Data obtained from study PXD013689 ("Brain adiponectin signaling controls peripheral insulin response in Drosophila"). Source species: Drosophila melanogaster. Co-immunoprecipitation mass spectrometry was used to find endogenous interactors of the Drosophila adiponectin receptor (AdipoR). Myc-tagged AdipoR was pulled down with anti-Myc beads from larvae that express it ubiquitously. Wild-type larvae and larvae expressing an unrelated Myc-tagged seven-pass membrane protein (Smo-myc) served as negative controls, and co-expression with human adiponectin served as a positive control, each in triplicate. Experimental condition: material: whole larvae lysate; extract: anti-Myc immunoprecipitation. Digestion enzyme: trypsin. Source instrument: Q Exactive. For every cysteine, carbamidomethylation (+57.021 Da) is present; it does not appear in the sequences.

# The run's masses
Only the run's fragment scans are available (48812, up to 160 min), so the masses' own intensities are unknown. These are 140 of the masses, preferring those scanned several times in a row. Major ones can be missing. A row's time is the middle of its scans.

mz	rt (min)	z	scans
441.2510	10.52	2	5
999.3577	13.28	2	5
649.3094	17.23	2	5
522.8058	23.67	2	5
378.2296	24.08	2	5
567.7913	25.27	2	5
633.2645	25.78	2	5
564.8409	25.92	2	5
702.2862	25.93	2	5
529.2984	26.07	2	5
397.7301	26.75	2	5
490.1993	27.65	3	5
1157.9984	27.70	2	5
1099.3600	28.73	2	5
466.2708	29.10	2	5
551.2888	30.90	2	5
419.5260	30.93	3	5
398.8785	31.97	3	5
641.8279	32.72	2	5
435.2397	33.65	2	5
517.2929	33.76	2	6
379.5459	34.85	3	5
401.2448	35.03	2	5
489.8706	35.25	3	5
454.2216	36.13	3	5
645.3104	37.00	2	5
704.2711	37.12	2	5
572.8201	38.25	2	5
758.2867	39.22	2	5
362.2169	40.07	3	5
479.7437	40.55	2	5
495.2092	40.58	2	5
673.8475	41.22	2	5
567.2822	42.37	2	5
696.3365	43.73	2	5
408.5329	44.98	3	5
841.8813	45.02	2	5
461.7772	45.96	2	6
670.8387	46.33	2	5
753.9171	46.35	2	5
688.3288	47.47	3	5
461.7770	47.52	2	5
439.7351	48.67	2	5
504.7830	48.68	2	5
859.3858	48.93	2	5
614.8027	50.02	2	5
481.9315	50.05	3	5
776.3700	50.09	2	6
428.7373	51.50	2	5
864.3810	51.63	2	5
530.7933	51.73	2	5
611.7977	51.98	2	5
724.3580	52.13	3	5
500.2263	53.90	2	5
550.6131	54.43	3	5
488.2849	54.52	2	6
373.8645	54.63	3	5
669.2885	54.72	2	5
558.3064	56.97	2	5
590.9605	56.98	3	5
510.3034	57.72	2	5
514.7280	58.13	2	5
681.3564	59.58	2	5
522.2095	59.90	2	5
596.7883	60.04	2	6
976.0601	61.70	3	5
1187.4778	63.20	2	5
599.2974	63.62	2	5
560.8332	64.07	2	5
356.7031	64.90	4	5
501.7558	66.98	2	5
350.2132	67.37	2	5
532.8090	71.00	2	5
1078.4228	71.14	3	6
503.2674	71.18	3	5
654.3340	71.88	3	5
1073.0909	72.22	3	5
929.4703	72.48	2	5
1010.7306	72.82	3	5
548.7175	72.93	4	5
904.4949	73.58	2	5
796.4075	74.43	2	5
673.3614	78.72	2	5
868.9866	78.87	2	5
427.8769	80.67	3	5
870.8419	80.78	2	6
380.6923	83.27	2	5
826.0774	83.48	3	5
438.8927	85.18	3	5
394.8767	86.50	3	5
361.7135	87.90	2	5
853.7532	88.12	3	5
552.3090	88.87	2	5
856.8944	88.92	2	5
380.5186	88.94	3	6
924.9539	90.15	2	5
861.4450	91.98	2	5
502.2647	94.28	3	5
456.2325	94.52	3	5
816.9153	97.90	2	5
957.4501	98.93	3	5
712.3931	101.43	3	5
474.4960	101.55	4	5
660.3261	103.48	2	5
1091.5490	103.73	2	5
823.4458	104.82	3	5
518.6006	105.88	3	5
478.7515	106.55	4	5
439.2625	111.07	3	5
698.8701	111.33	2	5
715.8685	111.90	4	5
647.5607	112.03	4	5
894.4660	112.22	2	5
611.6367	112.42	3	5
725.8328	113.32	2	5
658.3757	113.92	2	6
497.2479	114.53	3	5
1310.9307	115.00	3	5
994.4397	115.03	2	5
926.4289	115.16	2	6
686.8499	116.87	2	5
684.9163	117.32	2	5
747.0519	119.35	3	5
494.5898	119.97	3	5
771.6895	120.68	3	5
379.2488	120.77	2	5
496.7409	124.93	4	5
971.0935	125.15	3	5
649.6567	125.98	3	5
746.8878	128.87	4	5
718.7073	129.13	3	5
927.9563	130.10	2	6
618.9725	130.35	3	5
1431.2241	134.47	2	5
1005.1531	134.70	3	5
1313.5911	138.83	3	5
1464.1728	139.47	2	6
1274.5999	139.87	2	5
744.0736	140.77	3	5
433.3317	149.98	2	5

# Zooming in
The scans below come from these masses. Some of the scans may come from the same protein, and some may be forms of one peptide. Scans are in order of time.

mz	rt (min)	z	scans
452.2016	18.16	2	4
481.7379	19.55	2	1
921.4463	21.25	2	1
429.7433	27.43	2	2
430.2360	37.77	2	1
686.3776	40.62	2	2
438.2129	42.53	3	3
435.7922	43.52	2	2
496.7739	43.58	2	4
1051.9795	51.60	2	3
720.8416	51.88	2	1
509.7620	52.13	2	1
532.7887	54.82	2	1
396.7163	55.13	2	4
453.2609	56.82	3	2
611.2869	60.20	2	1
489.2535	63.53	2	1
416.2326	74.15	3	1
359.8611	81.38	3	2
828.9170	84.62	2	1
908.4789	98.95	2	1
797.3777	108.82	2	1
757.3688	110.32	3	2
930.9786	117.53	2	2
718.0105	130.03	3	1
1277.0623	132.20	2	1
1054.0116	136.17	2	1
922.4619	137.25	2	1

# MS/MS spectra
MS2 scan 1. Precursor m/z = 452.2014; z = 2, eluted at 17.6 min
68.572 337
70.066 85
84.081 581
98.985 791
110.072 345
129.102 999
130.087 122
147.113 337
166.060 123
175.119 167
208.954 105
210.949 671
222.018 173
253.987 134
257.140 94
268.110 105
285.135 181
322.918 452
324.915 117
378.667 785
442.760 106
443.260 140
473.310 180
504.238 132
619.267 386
Match: FHDAEER, 0.98
Fragment annotation:
Imm-H: 110.072
y1: 175.119
a2: 257.140
b2: 285.135
y6(2+): 378.667
y4: 504.238
y5: 619.267

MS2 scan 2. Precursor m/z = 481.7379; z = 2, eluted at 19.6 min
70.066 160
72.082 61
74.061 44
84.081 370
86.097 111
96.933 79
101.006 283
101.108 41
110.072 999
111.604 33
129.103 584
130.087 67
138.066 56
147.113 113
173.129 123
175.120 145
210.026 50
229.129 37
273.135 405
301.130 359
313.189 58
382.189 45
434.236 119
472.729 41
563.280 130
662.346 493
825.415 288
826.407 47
Match: HYVESTAR, 0.99
Fragment annotation:
Imm-V: 72.082
Imm-T: 74.061
Imm-H: 110.072
y1: 175.120
y2-17: 229.129
a2: 273.135
b2: 301.130
b3-18: 382.189
y4: 434.236
parent-18(2+): 472.729
y5: 563.280
y6: 662.346
y7: 825.415

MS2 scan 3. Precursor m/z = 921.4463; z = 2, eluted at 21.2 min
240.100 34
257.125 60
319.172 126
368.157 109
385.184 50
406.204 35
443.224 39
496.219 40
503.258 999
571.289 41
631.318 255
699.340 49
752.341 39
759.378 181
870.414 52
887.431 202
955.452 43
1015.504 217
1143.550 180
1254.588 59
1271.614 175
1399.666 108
Match: VSQQQQQQQQQPSGSR, 0.99
Fragment annotation:
internal QQ: 257.125
y3: 319.172
internal QQQ: 385.184
y4: 406.204
b4: 443.224
y5: 503.258
b5: 571.289
y6: 631.318
b6: 699.340
y7: 759.378
y8-17: 870.414
y8: 887.431
b8: 955.452
y9: 1015.504
y10: 1143.550
y11-17: 1254.588
y11: 1271.614
y12: 1399.666

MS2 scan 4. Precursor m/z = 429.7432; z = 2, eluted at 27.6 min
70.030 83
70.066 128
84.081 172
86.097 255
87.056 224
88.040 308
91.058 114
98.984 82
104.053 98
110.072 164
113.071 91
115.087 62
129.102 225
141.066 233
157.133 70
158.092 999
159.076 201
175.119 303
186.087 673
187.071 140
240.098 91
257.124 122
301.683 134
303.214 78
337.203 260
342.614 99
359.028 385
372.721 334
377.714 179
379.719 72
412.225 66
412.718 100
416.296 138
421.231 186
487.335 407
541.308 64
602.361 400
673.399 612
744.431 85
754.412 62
Match: NAADALKR, 0.99
Fragment annotation:
Imm-K-17: 84.081
Imm-L/I: 86.097
a1: 87.056
Imm-D: 88.040
a2: 158.092
internal AD-28: 159.076
y1: 175.119
b2: 186.087
internal AD: 187.071
b3-17: 240.098
b3: 257.124
y5(2+): 301.683
y2: 303.214
y6(2+): 337.203
y7(2+): 372.721
y3: 416.296
parent-17(2+): 421.231
y4: 487.335
y5: 602.361
y6: 673.399
y7: 744.431

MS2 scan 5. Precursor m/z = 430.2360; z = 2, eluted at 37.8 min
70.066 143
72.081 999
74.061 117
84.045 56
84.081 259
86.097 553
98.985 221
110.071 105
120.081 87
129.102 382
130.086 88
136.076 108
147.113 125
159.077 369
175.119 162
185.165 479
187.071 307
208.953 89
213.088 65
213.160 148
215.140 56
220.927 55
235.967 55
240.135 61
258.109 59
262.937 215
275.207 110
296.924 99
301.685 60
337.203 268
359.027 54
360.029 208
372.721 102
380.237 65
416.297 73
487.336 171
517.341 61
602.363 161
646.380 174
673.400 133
Compared with scan 4, the neutral mass is about 0.99 Da heavier. The peaks in common include that scan's y1, y3, y4, y5, y5(2+), y6, y6(2+) and y7(2+). Moved by the same mass: that scan's b2 to 187.071, b3 to 258.109.
Match: N(deam)AADALKR, 0.99
Fragment annotation:
Imm-K-17: 84.081
Imm-L/I: 86.097
a2: 159.077
y1: 175.119
b2: 187.071
b3: 258.109
y5(2+): 301.685
y6(2+): 337.203
y7(2+): 372.721
y3: 416.297
y4: 487.336
y5: 602.363
y6: 673.400

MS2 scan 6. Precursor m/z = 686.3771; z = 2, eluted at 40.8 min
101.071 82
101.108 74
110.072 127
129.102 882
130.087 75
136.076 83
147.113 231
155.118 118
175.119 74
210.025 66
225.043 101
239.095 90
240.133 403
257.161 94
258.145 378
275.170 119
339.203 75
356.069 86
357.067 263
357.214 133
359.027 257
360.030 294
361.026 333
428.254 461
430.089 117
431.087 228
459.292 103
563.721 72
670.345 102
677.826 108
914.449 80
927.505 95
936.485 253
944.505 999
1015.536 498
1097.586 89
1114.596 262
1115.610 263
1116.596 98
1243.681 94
Match: KEVAPTTGEAIQK, 0.99
Fragment annotation:
Imm-Q: 101.071
a1: 101.108
y1-18: 129.102
y1-17: 130.087
y1: 147.113
b2-18: 240.133
y2-18: 257.161
b2: 258.145
y2: 275.170
b3-18: 339.203
b3: 357.214
b4: 428.254
y4: 459.292
y9: 944.505
y10: 1015.536
b11: 1097.586
y11: 1114.596

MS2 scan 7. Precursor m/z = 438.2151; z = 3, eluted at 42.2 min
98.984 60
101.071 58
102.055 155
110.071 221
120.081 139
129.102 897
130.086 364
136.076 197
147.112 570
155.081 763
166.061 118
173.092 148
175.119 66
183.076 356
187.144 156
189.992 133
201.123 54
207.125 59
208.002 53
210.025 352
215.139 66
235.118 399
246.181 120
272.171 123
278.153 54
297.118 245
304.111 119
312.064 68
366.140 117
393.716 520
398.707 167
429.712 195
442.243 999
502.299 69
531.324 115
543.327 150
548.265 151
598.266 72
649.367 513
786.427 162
Match: EANDPHFQQVK, 0.99
Fragment annotation:
Imm-Q: 101.071
a1: 102.055
Imm-H: 110.071
Imm-F: 120.081
y1-18: 129.102
y1-17: 130.086
y1: 147.112
a2: 173.092
b2-18: 183.076
internal PH-28: 207.125
internal PH: 235.118
y2: 246.181
b3-18: 297.118
y6(2+): 393.716
y7(2+): 442.243
y4: 502.299
y9-17(2+): 548.265
y5: 649.367
y6: 786.427

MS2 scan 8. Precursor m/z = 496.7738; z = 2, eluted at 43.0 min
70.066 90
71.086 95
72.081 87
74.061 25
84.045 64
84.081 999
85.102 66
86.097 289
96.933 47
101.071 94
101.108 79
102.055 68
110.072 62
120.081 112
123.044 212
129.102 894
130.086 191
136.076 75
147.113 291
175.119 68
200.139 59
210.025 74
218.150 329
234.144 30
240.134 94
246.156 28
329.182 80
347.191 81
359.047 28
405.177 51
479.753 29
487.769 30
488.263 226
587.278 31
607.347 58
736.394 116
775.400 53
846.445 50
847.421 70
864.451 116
Match: KQEFLEAK, 0.99
Fragment annotation:
Imm-E-18: 84.045
Imm-K-17: 84.081
Imm-L/I: 86.097
Imm-Q: 101.071
a1: 101.108
Imm-E: 102.055
Imm-F: 120.081
y1-18: 129.102
y1-17: 130.086
y1: 147.113
y2-18: 200.139
y2: 218.150
b2-17: 240.134
y3-18: 329.182
y3: 347.191
internal QEF: 405.177
parent-18(2+): 487.769
parent-17(2+): 488.263
y5: 607.347
y6: 736.394
b6: 775.400
b7: 846.445
y7-17: 847.421
y7: 864.451

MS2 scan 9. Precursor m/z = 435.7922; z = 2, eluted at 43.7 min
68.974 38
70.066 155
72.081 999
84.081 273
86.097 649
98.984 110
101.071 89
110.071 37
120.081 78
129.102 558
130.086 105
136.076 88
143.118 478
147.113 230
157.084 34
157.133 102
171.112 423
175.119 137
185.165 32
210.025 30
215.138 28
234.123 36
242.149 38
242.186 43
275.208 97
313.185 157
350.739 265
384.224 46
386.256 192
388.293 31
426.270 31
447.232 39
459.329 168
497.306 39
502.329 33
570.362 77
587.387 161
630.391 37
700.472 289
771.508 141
Match: VALQALKK, 0.99
Fragment annotation:
Imm-V: 72.081
Imm-K-17: 84.081
Imm-L/I: 86.097
Imm-Q: 101.071
y1-18: 129.102
y1-17: 130.086
a2: 143.118
y1: 147.113
b2: 171.112
internal LQ: 242.149
internal LK: 242.186
y2: 275.208
internal ALQ: 313.185
y6(2+): 350.739
internal ALQA: 384.224
y7(2+): 386.256
y3: 388.293
internal LQAL: 426.270
y4: 459.329
y5-17: 570.362
y5: 587.387
y6: 700.472
y7: 771.508

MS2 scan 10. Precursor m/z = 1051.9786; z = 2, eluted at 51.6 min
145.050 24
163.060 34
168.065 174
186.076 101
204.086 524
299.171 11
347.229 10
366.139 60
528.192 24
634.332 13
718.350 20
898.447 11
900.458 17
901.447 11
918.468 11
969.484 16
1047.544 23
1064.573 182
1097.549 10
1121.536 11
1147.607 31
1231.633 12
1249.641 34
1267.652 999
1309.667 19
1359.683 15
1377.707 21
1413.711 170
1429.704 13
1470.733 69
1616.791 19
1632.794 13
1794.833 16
Match: VAQASN(HexNAc2Hex3Fuc1)FTVK, 0.90
Fragment annotation:
HexNAc-2H2O oxonium: 168.065
HexNAc-H2O oxonium: 186.076
HexNAc oxonium: 204.086
b3: 299.171
y3: 347.229
HexHexNAc oxonium: 366.139
Hex2HexNAc oxonium: 528.192
Y1(2+): 634.332
b7: 718.350
b9-18: 900.458
b9-17: 901.447
b9: 918.468
Y0: 1064.573
Y1: 1267.652
Y1+Fuc: 1413.711
Y2: 1470.733
Y2+Fuc: 1616.791
Y3: 1632.794
Y4: 1794.833

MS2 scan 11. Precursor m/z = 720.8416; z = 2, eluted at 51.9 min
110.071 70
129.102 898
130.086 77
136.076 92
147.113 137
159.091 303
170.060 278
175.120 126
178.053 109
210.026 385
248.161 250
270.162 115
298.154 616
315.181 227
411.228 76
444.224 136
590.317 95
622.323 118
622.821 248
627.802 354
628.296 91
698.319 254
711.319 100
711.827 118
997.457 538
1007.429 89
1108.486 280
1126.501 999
Match: WKEGGGSNVDYTK, 0.99
Fragment annotation:
y1-18: 129.102
y1-17: 130.086
Imm-Y: 136.076
y1: 147.113
Imm-W: 159.091
y2: 248.161
b2-17: 298.154
b2: 315.181
y3: 411.228
b3: 444.224
y12(2+): 627.802
y10: 997.457
y11-18: 1108.486
y11: 1126.501

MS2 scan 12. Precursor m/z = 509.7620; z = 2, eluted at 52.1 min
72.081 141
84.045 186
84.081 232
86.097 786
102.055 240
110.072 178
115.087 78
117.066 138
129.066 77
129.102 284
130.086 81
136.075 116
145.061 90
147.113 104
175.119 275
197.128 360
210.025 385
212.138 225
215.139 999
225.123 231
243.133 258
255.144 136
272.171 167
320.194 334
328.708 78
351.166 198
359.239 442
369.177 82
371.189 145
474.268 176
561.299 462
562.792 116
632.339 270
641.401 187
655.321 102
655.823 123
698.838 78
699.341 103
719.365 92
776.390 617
Match: EIGSASN(deam)ALR, 0.99
Fragment annotation:
Imm-E-18: 84.045
Imm-L/I: 86.097
a1: 102.055
internal GS-28: 117.066
internal GS: 145.061
y1: 175.119
a2: 215.139
b2-18: 225.123
b2: 243.133
y3: 359.239
b4-18: 369.177
y4: 474.268
y5: 561.299
y6: 632.339
y7: 719.365
y8: 776.390

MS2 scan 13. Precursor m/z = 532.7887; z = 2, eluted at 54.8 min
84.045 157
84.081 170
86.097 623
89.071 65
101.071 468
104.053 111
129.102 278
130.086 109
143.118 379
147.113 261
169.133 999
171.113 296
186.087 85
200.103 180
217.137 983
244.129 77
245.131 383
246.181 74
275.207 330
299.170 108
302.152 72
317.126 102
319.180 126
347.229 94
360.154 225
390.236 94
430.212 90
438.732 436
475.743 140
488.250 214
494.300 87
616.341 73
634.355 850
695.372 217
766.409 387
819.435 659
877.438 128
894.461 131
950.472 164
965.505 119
Match: VAQASNFTVK, 0.99
Fragment annotation:
Imm-Q-17: 84.045
Imm-K-17: 84.081
Imm-Q: 101.071
y1-18: 129.102
y1-17: 130.086
a2: 143.118
y1: 147.113
b2: 171.113
y2: 246.181
b3: 299.170
y3: 347.229
y8-18(2+): 438.732
y4: 494.300
y6: 695.372
y7: 766.409
y8-17: 877.438
y8: 894.461
y9: 965.505
Probable second peptide in the scan: LMGQPFDKK/2 at m/z 532.28, with b2 245.131, y2 275.207, b3 302.152, y3 390.236, b4 430.212, y5 634.355, y7 819.435, y8 950.472

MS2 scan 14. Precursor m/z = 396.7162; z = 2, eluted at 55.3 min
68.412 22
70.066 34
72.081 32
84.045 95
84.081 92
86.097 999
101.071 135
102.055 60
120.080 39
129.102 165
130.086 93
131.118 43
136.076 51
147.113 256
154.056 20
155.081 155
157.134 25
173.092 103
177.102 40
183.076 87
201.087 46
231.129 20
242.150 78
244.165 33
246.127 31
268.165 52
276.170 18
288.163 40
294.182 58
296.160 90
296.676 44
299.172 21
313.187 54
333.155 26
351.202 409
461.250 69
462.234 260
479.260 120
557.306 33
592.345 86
Match: EALQGFK, 0.99
Fragment annotation:
Imm-E-18: 84.045
Imm-K-17: 84.081
Imm-L/I: 86.097
Imm-Q: 101.071
a1: 102.055
Imm-F: 120.080
y1-18: 129.102
y1-17: 130.086
y1: 147.113
a2: 173.092
b2-18: 183.076
b2: 201.087
internal LQ: 242.150
y2-18: 276.170
y5-17(2+): 288.163
y2: 294.182
b3-18: 296.160
y5(2+): 296.676
internal LQG: 299.172
internal ALQ: 313.187
internal QGF: 333.155
y3: 351.202
y4-18: 461.250
y4-17: 462.234
y4: 479.260
y5: 592.345

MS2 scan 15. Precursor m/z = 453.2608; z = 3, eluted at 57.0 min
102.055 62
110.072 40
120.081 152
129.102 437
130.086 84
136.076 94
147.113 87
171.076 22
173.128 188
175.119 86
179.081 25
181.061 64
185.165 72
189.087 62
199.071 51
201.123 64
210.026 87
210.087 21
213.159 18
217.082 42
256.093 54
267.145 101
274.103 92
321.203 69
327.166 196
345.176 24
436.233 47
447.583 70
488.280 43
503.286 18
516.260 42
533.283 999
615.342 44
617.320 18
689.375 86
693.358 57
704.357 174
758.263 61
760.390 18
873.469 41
Match: KVEKLQENIEK, 0.90
Fragment annotation:
Imm-E: 102.055
y1-18: 129.102
y1-17: 130.086
y1: 147.113
parent-17(3+): 447.583
y4: 503.286
y10(2+): 615.342
y6: 760.390
y7: 873.469

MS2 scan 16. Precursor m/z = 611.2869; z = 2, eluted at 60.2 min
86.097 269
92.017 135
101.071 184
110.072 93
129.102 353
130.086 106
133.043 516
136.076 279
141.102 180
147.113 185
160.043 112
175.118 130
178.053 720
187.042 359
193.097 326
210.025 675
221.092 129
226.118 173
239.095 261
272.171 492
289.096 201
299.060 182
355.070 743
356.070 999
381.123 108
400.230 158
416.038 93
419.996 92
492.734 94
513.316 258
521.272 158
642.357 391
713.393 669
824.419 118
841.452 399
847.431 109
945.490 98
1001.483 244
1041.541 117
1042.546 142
Match: GYCQAELQPR, 0.99
Fragment annotation:
Imm-L/I: 86.097
Imm-Q: 101.071
Imm-C(cam): 133.043
Imm-Y: 136.076
y1: 175.118
a2: 193.097
b2: 221.092
y2: 272.171
b3: 381.123
y3: 400.230
y8-17(2+): 492.734
y4: 513.316
y5: 642.357
y6: 713.393
y7-17: 824.419
y7: 841.452
y8: 1001.483

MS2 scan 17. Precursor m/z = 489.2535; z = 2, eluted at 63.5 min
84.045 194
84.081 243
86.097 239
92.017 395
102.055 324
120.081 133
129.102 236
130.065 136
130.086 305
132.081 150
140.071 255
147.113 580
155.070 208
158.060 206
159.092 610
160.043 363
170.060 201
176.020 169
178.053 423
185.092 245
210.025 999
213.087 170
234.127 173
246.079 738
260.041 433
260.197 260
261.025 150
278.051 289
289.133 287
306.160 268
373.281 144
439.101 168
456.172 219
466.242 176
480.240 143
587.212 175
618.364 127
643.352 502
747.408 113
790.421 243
Match: ETENMLIK, 0.99
Fragment annotation:
Imm-E-18: 84.045
Imm-K-17: 84.081
Imm-L/I: 86.097
a1: 102.055
y1-18: 129.102
y1-17: 130.086
y1: 147.113
b2-18: 213.087
y2: 260.197
y3: 373.281
b4-18: 456.172
b5-18: 587.212
y5: 618.364
y6: 747.408

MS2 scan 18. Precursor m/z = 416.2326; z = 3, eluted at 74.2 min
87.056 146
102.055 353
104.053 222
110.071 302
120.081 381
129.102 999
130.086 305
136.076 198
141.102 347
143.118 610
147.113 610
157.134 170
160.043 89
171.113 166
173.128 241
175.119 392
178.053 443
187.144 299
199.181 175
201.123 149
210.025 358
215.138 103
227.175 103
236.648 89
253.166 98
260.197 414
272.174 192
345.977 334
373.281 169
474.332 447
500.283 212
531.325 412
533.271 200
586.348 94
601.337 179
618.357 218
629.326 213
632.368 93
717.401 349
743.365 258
Against scan 17, the neutral mass is about 269.18 Da heavier. Shared peaks include that scan's y1, y2 and y3.
Match: LRETENMLIK, 0.99
Fragment annotation:
Imm-N: 87.056
Imm-E: 102.055
Imm-M: 104.053
y1-18: 129.102
y1-17: 130.086
y1: 147.113
y3(2+): 187.144
b2-17: 253.166
y2: 260.197
y3: 373.281
b4: 500.283
y5-17: 601.337
b5: 629.326
b6: 743.365

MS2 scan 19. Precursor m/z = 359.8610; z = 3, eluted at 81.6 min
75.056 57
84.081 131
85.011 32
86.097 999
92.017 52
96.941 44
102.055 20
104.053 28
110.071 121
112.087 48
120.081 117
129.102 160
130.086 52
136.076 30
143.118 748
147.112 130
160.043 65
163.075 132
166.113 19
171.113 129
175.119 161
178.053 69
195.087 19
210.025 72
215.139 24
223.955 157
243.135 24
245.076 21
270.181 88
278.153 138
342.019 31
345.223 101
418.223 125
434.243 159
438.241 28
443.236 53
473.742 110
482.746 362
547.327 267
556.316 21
Match: no peptide assigned

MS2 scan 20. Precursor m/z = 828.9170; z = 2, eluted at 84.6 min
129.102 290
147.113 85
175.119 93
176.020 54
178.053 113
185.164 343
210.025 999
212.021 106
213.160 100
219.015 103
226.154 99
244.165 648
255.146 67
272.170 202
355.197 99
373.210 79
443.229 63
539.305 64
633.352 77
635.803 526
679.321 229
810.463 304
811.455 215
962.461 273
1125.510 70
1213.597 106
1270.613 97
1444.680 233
Match: LVSSGPH(ox)SQDFIEPK, 0.40; alternatively LVSSGP(ox)HSQDFIEPK, 0.30
These differ only in where the modification sits.
Fragment annotation (top candidate):
y1-18: 129.102
y1: 147.113
a2: 185.164
b2: 213.160
y2-18: 226.154
y2: 244.165
y3-18: 355.197
y3: 373.210
y5: 633.352
y11(2+): 635.803
y12(2+): 679.321
y10: 1213.597
y11: 1270.613
y13: 1444.680

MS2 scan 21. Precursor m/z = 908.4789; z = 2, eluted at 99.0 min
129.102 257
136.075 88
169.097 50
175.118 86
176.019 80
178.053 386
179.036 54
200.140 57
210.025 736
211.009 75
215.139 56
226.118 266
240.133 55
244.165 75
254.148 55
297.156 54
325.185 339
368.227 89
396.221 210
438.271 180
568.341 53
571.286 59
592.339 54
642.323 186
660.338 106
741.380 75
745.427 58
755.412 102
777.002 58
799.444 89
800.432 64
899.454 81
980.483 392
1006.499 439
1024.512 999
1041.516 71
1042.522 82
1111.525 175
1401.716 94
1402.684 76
Match: APAPGVLVMPPSTCPPPK, 0.90
Fragment annotation:
y1-18: 129.102
b2: 169.097
b3: 240.133
y2: 244.165
y4: 438.271
y9: 980.483
y10: 1111.525

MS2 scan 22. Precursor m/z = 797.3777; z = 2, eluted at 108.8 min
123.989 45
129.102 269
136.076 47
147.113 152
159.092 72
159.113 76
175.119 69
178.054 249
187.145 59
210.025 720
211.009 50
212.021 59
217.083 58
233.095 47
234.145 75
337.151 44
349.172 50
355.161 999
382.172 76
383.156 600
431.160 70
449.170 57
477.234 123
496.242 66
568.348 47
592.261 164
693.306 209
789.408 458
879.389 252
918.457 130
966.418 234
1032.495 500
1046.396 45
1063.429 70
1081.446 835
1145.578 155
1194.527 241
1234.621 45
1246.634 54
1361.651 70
Match: MTDTINEPIMLCR, 0.99
Fragment annotation:
y1: 175.119
b2: 233.095
b4-18: 431.160
b4: 449.170
y6: 789.408
y7: 918.457
y8: 1032.495
y9: 1145.578
y10: 1246.634
y11: 1361.651

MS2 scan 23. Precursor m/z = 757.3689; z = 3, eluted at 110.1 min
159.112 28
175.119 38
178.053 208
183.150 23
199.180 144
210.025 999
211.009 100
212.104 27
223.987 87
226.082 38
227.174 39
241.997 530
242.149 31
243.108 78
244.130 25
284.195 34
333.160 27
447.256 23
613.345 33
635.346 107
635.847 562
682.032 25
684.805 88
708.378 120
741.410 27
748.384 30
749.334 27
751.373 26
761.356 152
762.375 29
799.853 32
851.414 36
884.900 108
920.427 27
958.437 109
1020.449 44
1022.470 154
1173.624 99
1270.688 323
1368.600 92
Match: LIGAFGLTEPNHGSDPAGMETR, 0.90
Fragment annotation:
y1: 175.119
a2: 199.180
b2: 227.174
internal IGA: 242.149
b3: 284.195
y13(2+): 684.805
y14(2+): 749.334
parent-18(3+): 751.373
y7: 761.356
y15(2+): 799.853
y17(2+): 884.900
y18(2+): 958.437
y10: 1020.449
y20(2+): 1022.470
y13: 1368.600

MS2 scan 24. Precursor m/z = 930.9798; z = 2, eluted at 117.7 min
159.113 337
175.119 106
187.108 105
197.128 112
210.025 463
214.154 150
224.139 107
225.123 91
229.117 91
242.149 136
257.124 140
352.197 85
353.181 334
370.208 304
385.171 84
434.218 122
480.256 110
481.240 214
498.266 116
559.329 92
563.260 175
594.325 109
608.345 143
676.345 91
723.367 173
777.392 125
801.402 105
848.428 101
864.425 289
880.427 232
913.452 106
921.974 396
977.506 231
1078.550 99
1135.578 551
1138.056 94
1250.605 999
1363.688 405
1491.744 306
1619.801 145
Match: QLQQIDGTLSTIEMQR, 0.99
Fragment annotation:
y1: 175.119
a2: 214.154
b2-18: 224.139
b2-17: 225.123
internal ID: 229.117
b2: 242.149
internal QQ: 257.124
b3-18: 352.197
b3-17: 353.181
b3: 370.208
y3: 434.218
b4-18: 480.256
b4-17: 481.240
b4: 498.266
y4: 563.260
b5-17: 594.325
y5: 676.345
y6: 777.392
y14-18(2+): 801.402
y7: 864.425
parent-18(2+): 921.974
y8: 977.506
y9: 1078.550
y10: 1135.578
y11: 1250.605
y12: 1363.688
y13: 1491.744
y14: 1619.801

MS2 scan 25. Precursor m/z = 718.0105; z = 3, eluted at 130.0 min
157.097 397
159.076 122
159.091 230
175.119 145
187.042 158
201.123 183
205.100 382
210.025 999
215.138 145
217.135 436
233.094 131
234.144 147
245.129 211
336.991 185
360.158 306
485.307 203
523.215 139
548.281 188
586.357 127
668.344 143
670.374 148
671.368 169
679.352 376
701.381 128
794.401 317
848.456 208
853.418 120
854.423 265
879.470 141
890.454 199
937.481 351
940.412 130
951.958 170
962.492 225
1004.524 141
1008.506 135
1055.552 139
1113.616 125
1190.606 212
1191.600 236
Match: TMQGFPFYDKPMQIAYSK, 0.60
Fragment annotation:
a2: 205.100
b2: 233.094
y2: 234.144
y13(2+): 794.401
y8: 937.481
y16-17(2+): 951.958

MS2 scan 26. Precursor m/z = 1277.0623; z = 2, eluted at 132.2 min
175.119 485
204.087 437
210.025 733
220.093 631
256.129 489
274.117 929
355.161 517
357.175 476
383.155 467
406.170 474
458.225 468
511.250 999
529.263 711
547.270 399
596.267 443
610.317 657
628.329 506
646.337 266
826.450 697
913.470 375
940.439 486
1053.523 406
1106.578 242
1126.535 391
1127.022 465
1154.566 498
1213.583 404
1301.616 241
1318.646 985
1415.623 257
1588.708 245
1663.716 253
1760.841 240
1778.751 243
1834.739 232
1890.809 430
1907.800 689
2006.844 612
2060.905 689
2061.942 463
Match: ATTTTAVEDDDDPDMKQLLSWSN, 0.90
Fragment annotation:
y2: 220.093
b3-18: 256.129
internal SW: 274.117
b4-18: 357.175
y3: 406.170
b5-18: 458.225
b6-18: 529.263
b6: 547.270
b7-18: 628.329
b7: 646.337
y9: 1106.578
y11-17: 1301.616
y11: 1318.646
y14: 1663.716
y15: 1778.751
b17: 1834.739
y16: 1907.800
y17: 2006.844
b19: 2060.905

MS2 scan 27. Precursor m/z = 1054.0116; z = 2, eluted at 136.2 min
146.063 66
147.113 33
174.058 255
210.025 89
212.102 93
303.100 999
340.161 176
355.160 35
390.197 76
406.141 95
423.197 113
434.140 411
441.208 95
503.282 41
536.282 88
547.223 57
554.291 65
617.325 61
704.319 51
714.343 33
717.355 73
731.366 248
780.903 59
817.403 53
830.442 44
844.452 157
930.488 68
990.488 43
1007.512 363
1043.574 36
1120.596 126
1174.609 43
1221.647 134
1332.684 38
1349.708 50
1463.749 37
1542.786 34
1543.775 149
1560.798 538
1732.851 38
Match: (ac)-MEMLPNQTIYINNLNEK, 0.99
Fragment annotation:
a1: 146.063
y1: 147.113
b1: 174.058
internal PN: 212.102
b2: 303.100
internal PNQ: 340.161
y3: 390.197
a3: 406.141
b3: 434.140
internal PNQT: 441.208
y4: 503.282
b4: 547.223
internal PNQTI: 554.291
y5: 617.325
y6-17: 714.343
internal PNQTIY: 717.355
y6: 731.366
y13(2+): 780.903
y7: 844.452
y8-17: 990.488
y8: 1007.512
y9: 1120.596
y10: 1221.647
y11-17: 1332.684
y11: 1349.708
y12: 1463.749
y13-18: 1542.786
y13-17: 1543.775
y13: 1560.798

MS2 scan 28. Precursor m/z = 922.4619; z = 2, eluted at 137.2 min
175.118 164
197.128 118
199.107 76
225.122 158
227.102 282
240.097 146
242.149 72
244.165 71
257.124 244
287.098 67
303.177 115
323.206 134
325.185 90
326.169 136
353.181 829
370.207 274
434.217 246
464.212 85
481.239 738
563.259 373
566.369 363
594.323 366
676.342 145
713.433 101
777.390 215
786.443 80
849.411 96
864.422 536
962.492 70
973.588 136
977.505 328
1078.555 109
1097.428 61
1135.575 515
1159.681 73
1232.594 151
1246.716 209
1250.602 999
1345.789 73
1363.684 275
Against scan 24, this peptide measures about 17.04 Da lighter. Shared peaks include that scan's y5, y6, y7, y8, y9, y10, y11 and y12. Moved by the same mass: that scan's b3 to 353.181, b4 to 481.239.
Match: (pyro)-QLQQIDGTLSTIEMQR, 0.99
Fragment annotation:
y1: 175.118
a2: 197.128
b2: 225.122
internal LQ: 242.149
internal QQ: 257.124
y2: 303.177
a3: 325.185
b3: 353.181
internal LQQ: 370.207
y3: 434.217
b4-17: 464.212
b4: 481.239
y4: 563.259
b5: 594.323
y5: 676.342
y6: 777.390
b8-18: 849.411
y7: 864.422
b9-18: 962.492
y8: 977.505
y9: 1078.555
y10: 1135.575
y11-18: 1232.594
y11: 1250.602
y12: 1363.684

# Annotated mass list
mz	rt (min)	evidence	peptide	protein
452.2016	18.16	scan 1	FHDAEER	LD29322p (Q9VH64)
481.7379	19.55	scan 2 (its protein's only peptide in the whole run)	HYVESTAR	LP12691p (Q9W012) (rests on one peptide)
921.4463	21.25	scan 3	VSQQQQQQQQQPSGSR	Pym
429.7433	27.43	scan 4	NAADALKR	shrb
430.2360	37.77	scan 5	N(deam)AADALKR	shrb
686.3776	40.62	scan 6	KEVAPTTGEAIQK	shrb
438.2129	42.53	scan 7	EANDPHFQQVK	LD29322p (Q9VH64)
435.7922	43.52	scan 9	VALQALKK	shrb
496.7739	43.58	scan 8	KQEFLEAK	shrb
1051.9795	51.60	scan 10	VAQASN(HexNAc2Hex3Fuc1)FTVK	LD29322p (Q9VH64)
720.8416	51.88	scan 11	WKEGGGSNVDYTK	bel
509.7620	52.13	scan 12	EIGSASN(deam)ALR	snf
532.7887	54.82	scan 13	VAQASNFTVK	LD29322p (Q9VH64)
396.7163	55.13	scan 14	EALQGFK	snf
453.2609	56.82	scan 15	KVEKLQENIEK	LD29322p (Q9VH64)
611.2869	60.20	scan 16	GYCQAELQPR	glutaryl-CoA dehydrogenase (ETF) (Q9VMC6)
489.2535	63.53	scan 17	ETENMLIK	shrb
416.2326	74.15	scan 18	LRETENMLIK	shrb
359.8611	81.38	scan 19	unknown	-
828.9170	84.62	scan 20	LVSSGPH(ox)SQDFIEPK (only a guess)	LD29322p (Q9VH64), if the peptide is right
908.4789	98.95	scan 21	APAPGVLVMPPSTCPPPK	Pym
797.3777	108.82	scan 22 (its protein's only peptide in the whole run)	MTDTINEPIMLCR	AsnRS (rests on one peptide)
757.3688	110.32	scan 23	LIGAFGLTEPNHGSDPAGMETR	glutaryl-CoA dehydrogenase (ETF) (Q9VMC6)
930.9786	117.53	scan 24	QLQQIDGTLSTIEMQR	shrb
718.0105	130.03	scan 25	TMQGFPFYDKPMQIAYSK (uncertain)	snf, if the peptide is right
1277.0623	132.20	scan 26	ATTTTAVEDDDDPDMKQLLSWSN	shrb
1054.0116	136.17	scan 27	(ac)-MEMLPNQTIYINNLNEK	snf
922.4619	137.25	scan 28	(pyro)-QLQQIDGTLSTIEMQR	shrb

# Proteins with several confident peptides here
- Scans 1, 7, 10, 13 and 15: 4 peptides of LD29322p (Dmel\CG8507, Q9VH64). These scans cover residues 35-45, 148-154, 294-303 and 361-371 of its 379 residues. Scan 20 may belong here too.
- Scans 3 and 21: 2 peptides of Partner of Y14 and mago (Pym, P82804). These scans cover residues 94-127 of its 207 residues.
- Scans 4, 5, 6, 8, 9, 17, 18, 24, 26 and 28: 8 peptides of Charged multivesicular body protein 4 (shrb, Q8T0Q4). These scans cover residues 12-42, 60-67, 74-89, 107-114 and 204-226 of its 226 residues.
- Scans 12, 14 and 27: 3 peptides of U1 small nuclear ribonucleoprotein A (snf, P43332). These scans cover residues 1-17, 58-67 and 196-202 of its 216 residues. Scan 25 may belong here too.
- Scans 16 and 23: 2 peptides of glutaryl-CoA dehydrogenase (ETF) (152078_at, Q9VMC6). These scans cover residues 54-63 and 154-175 of its 419 residues.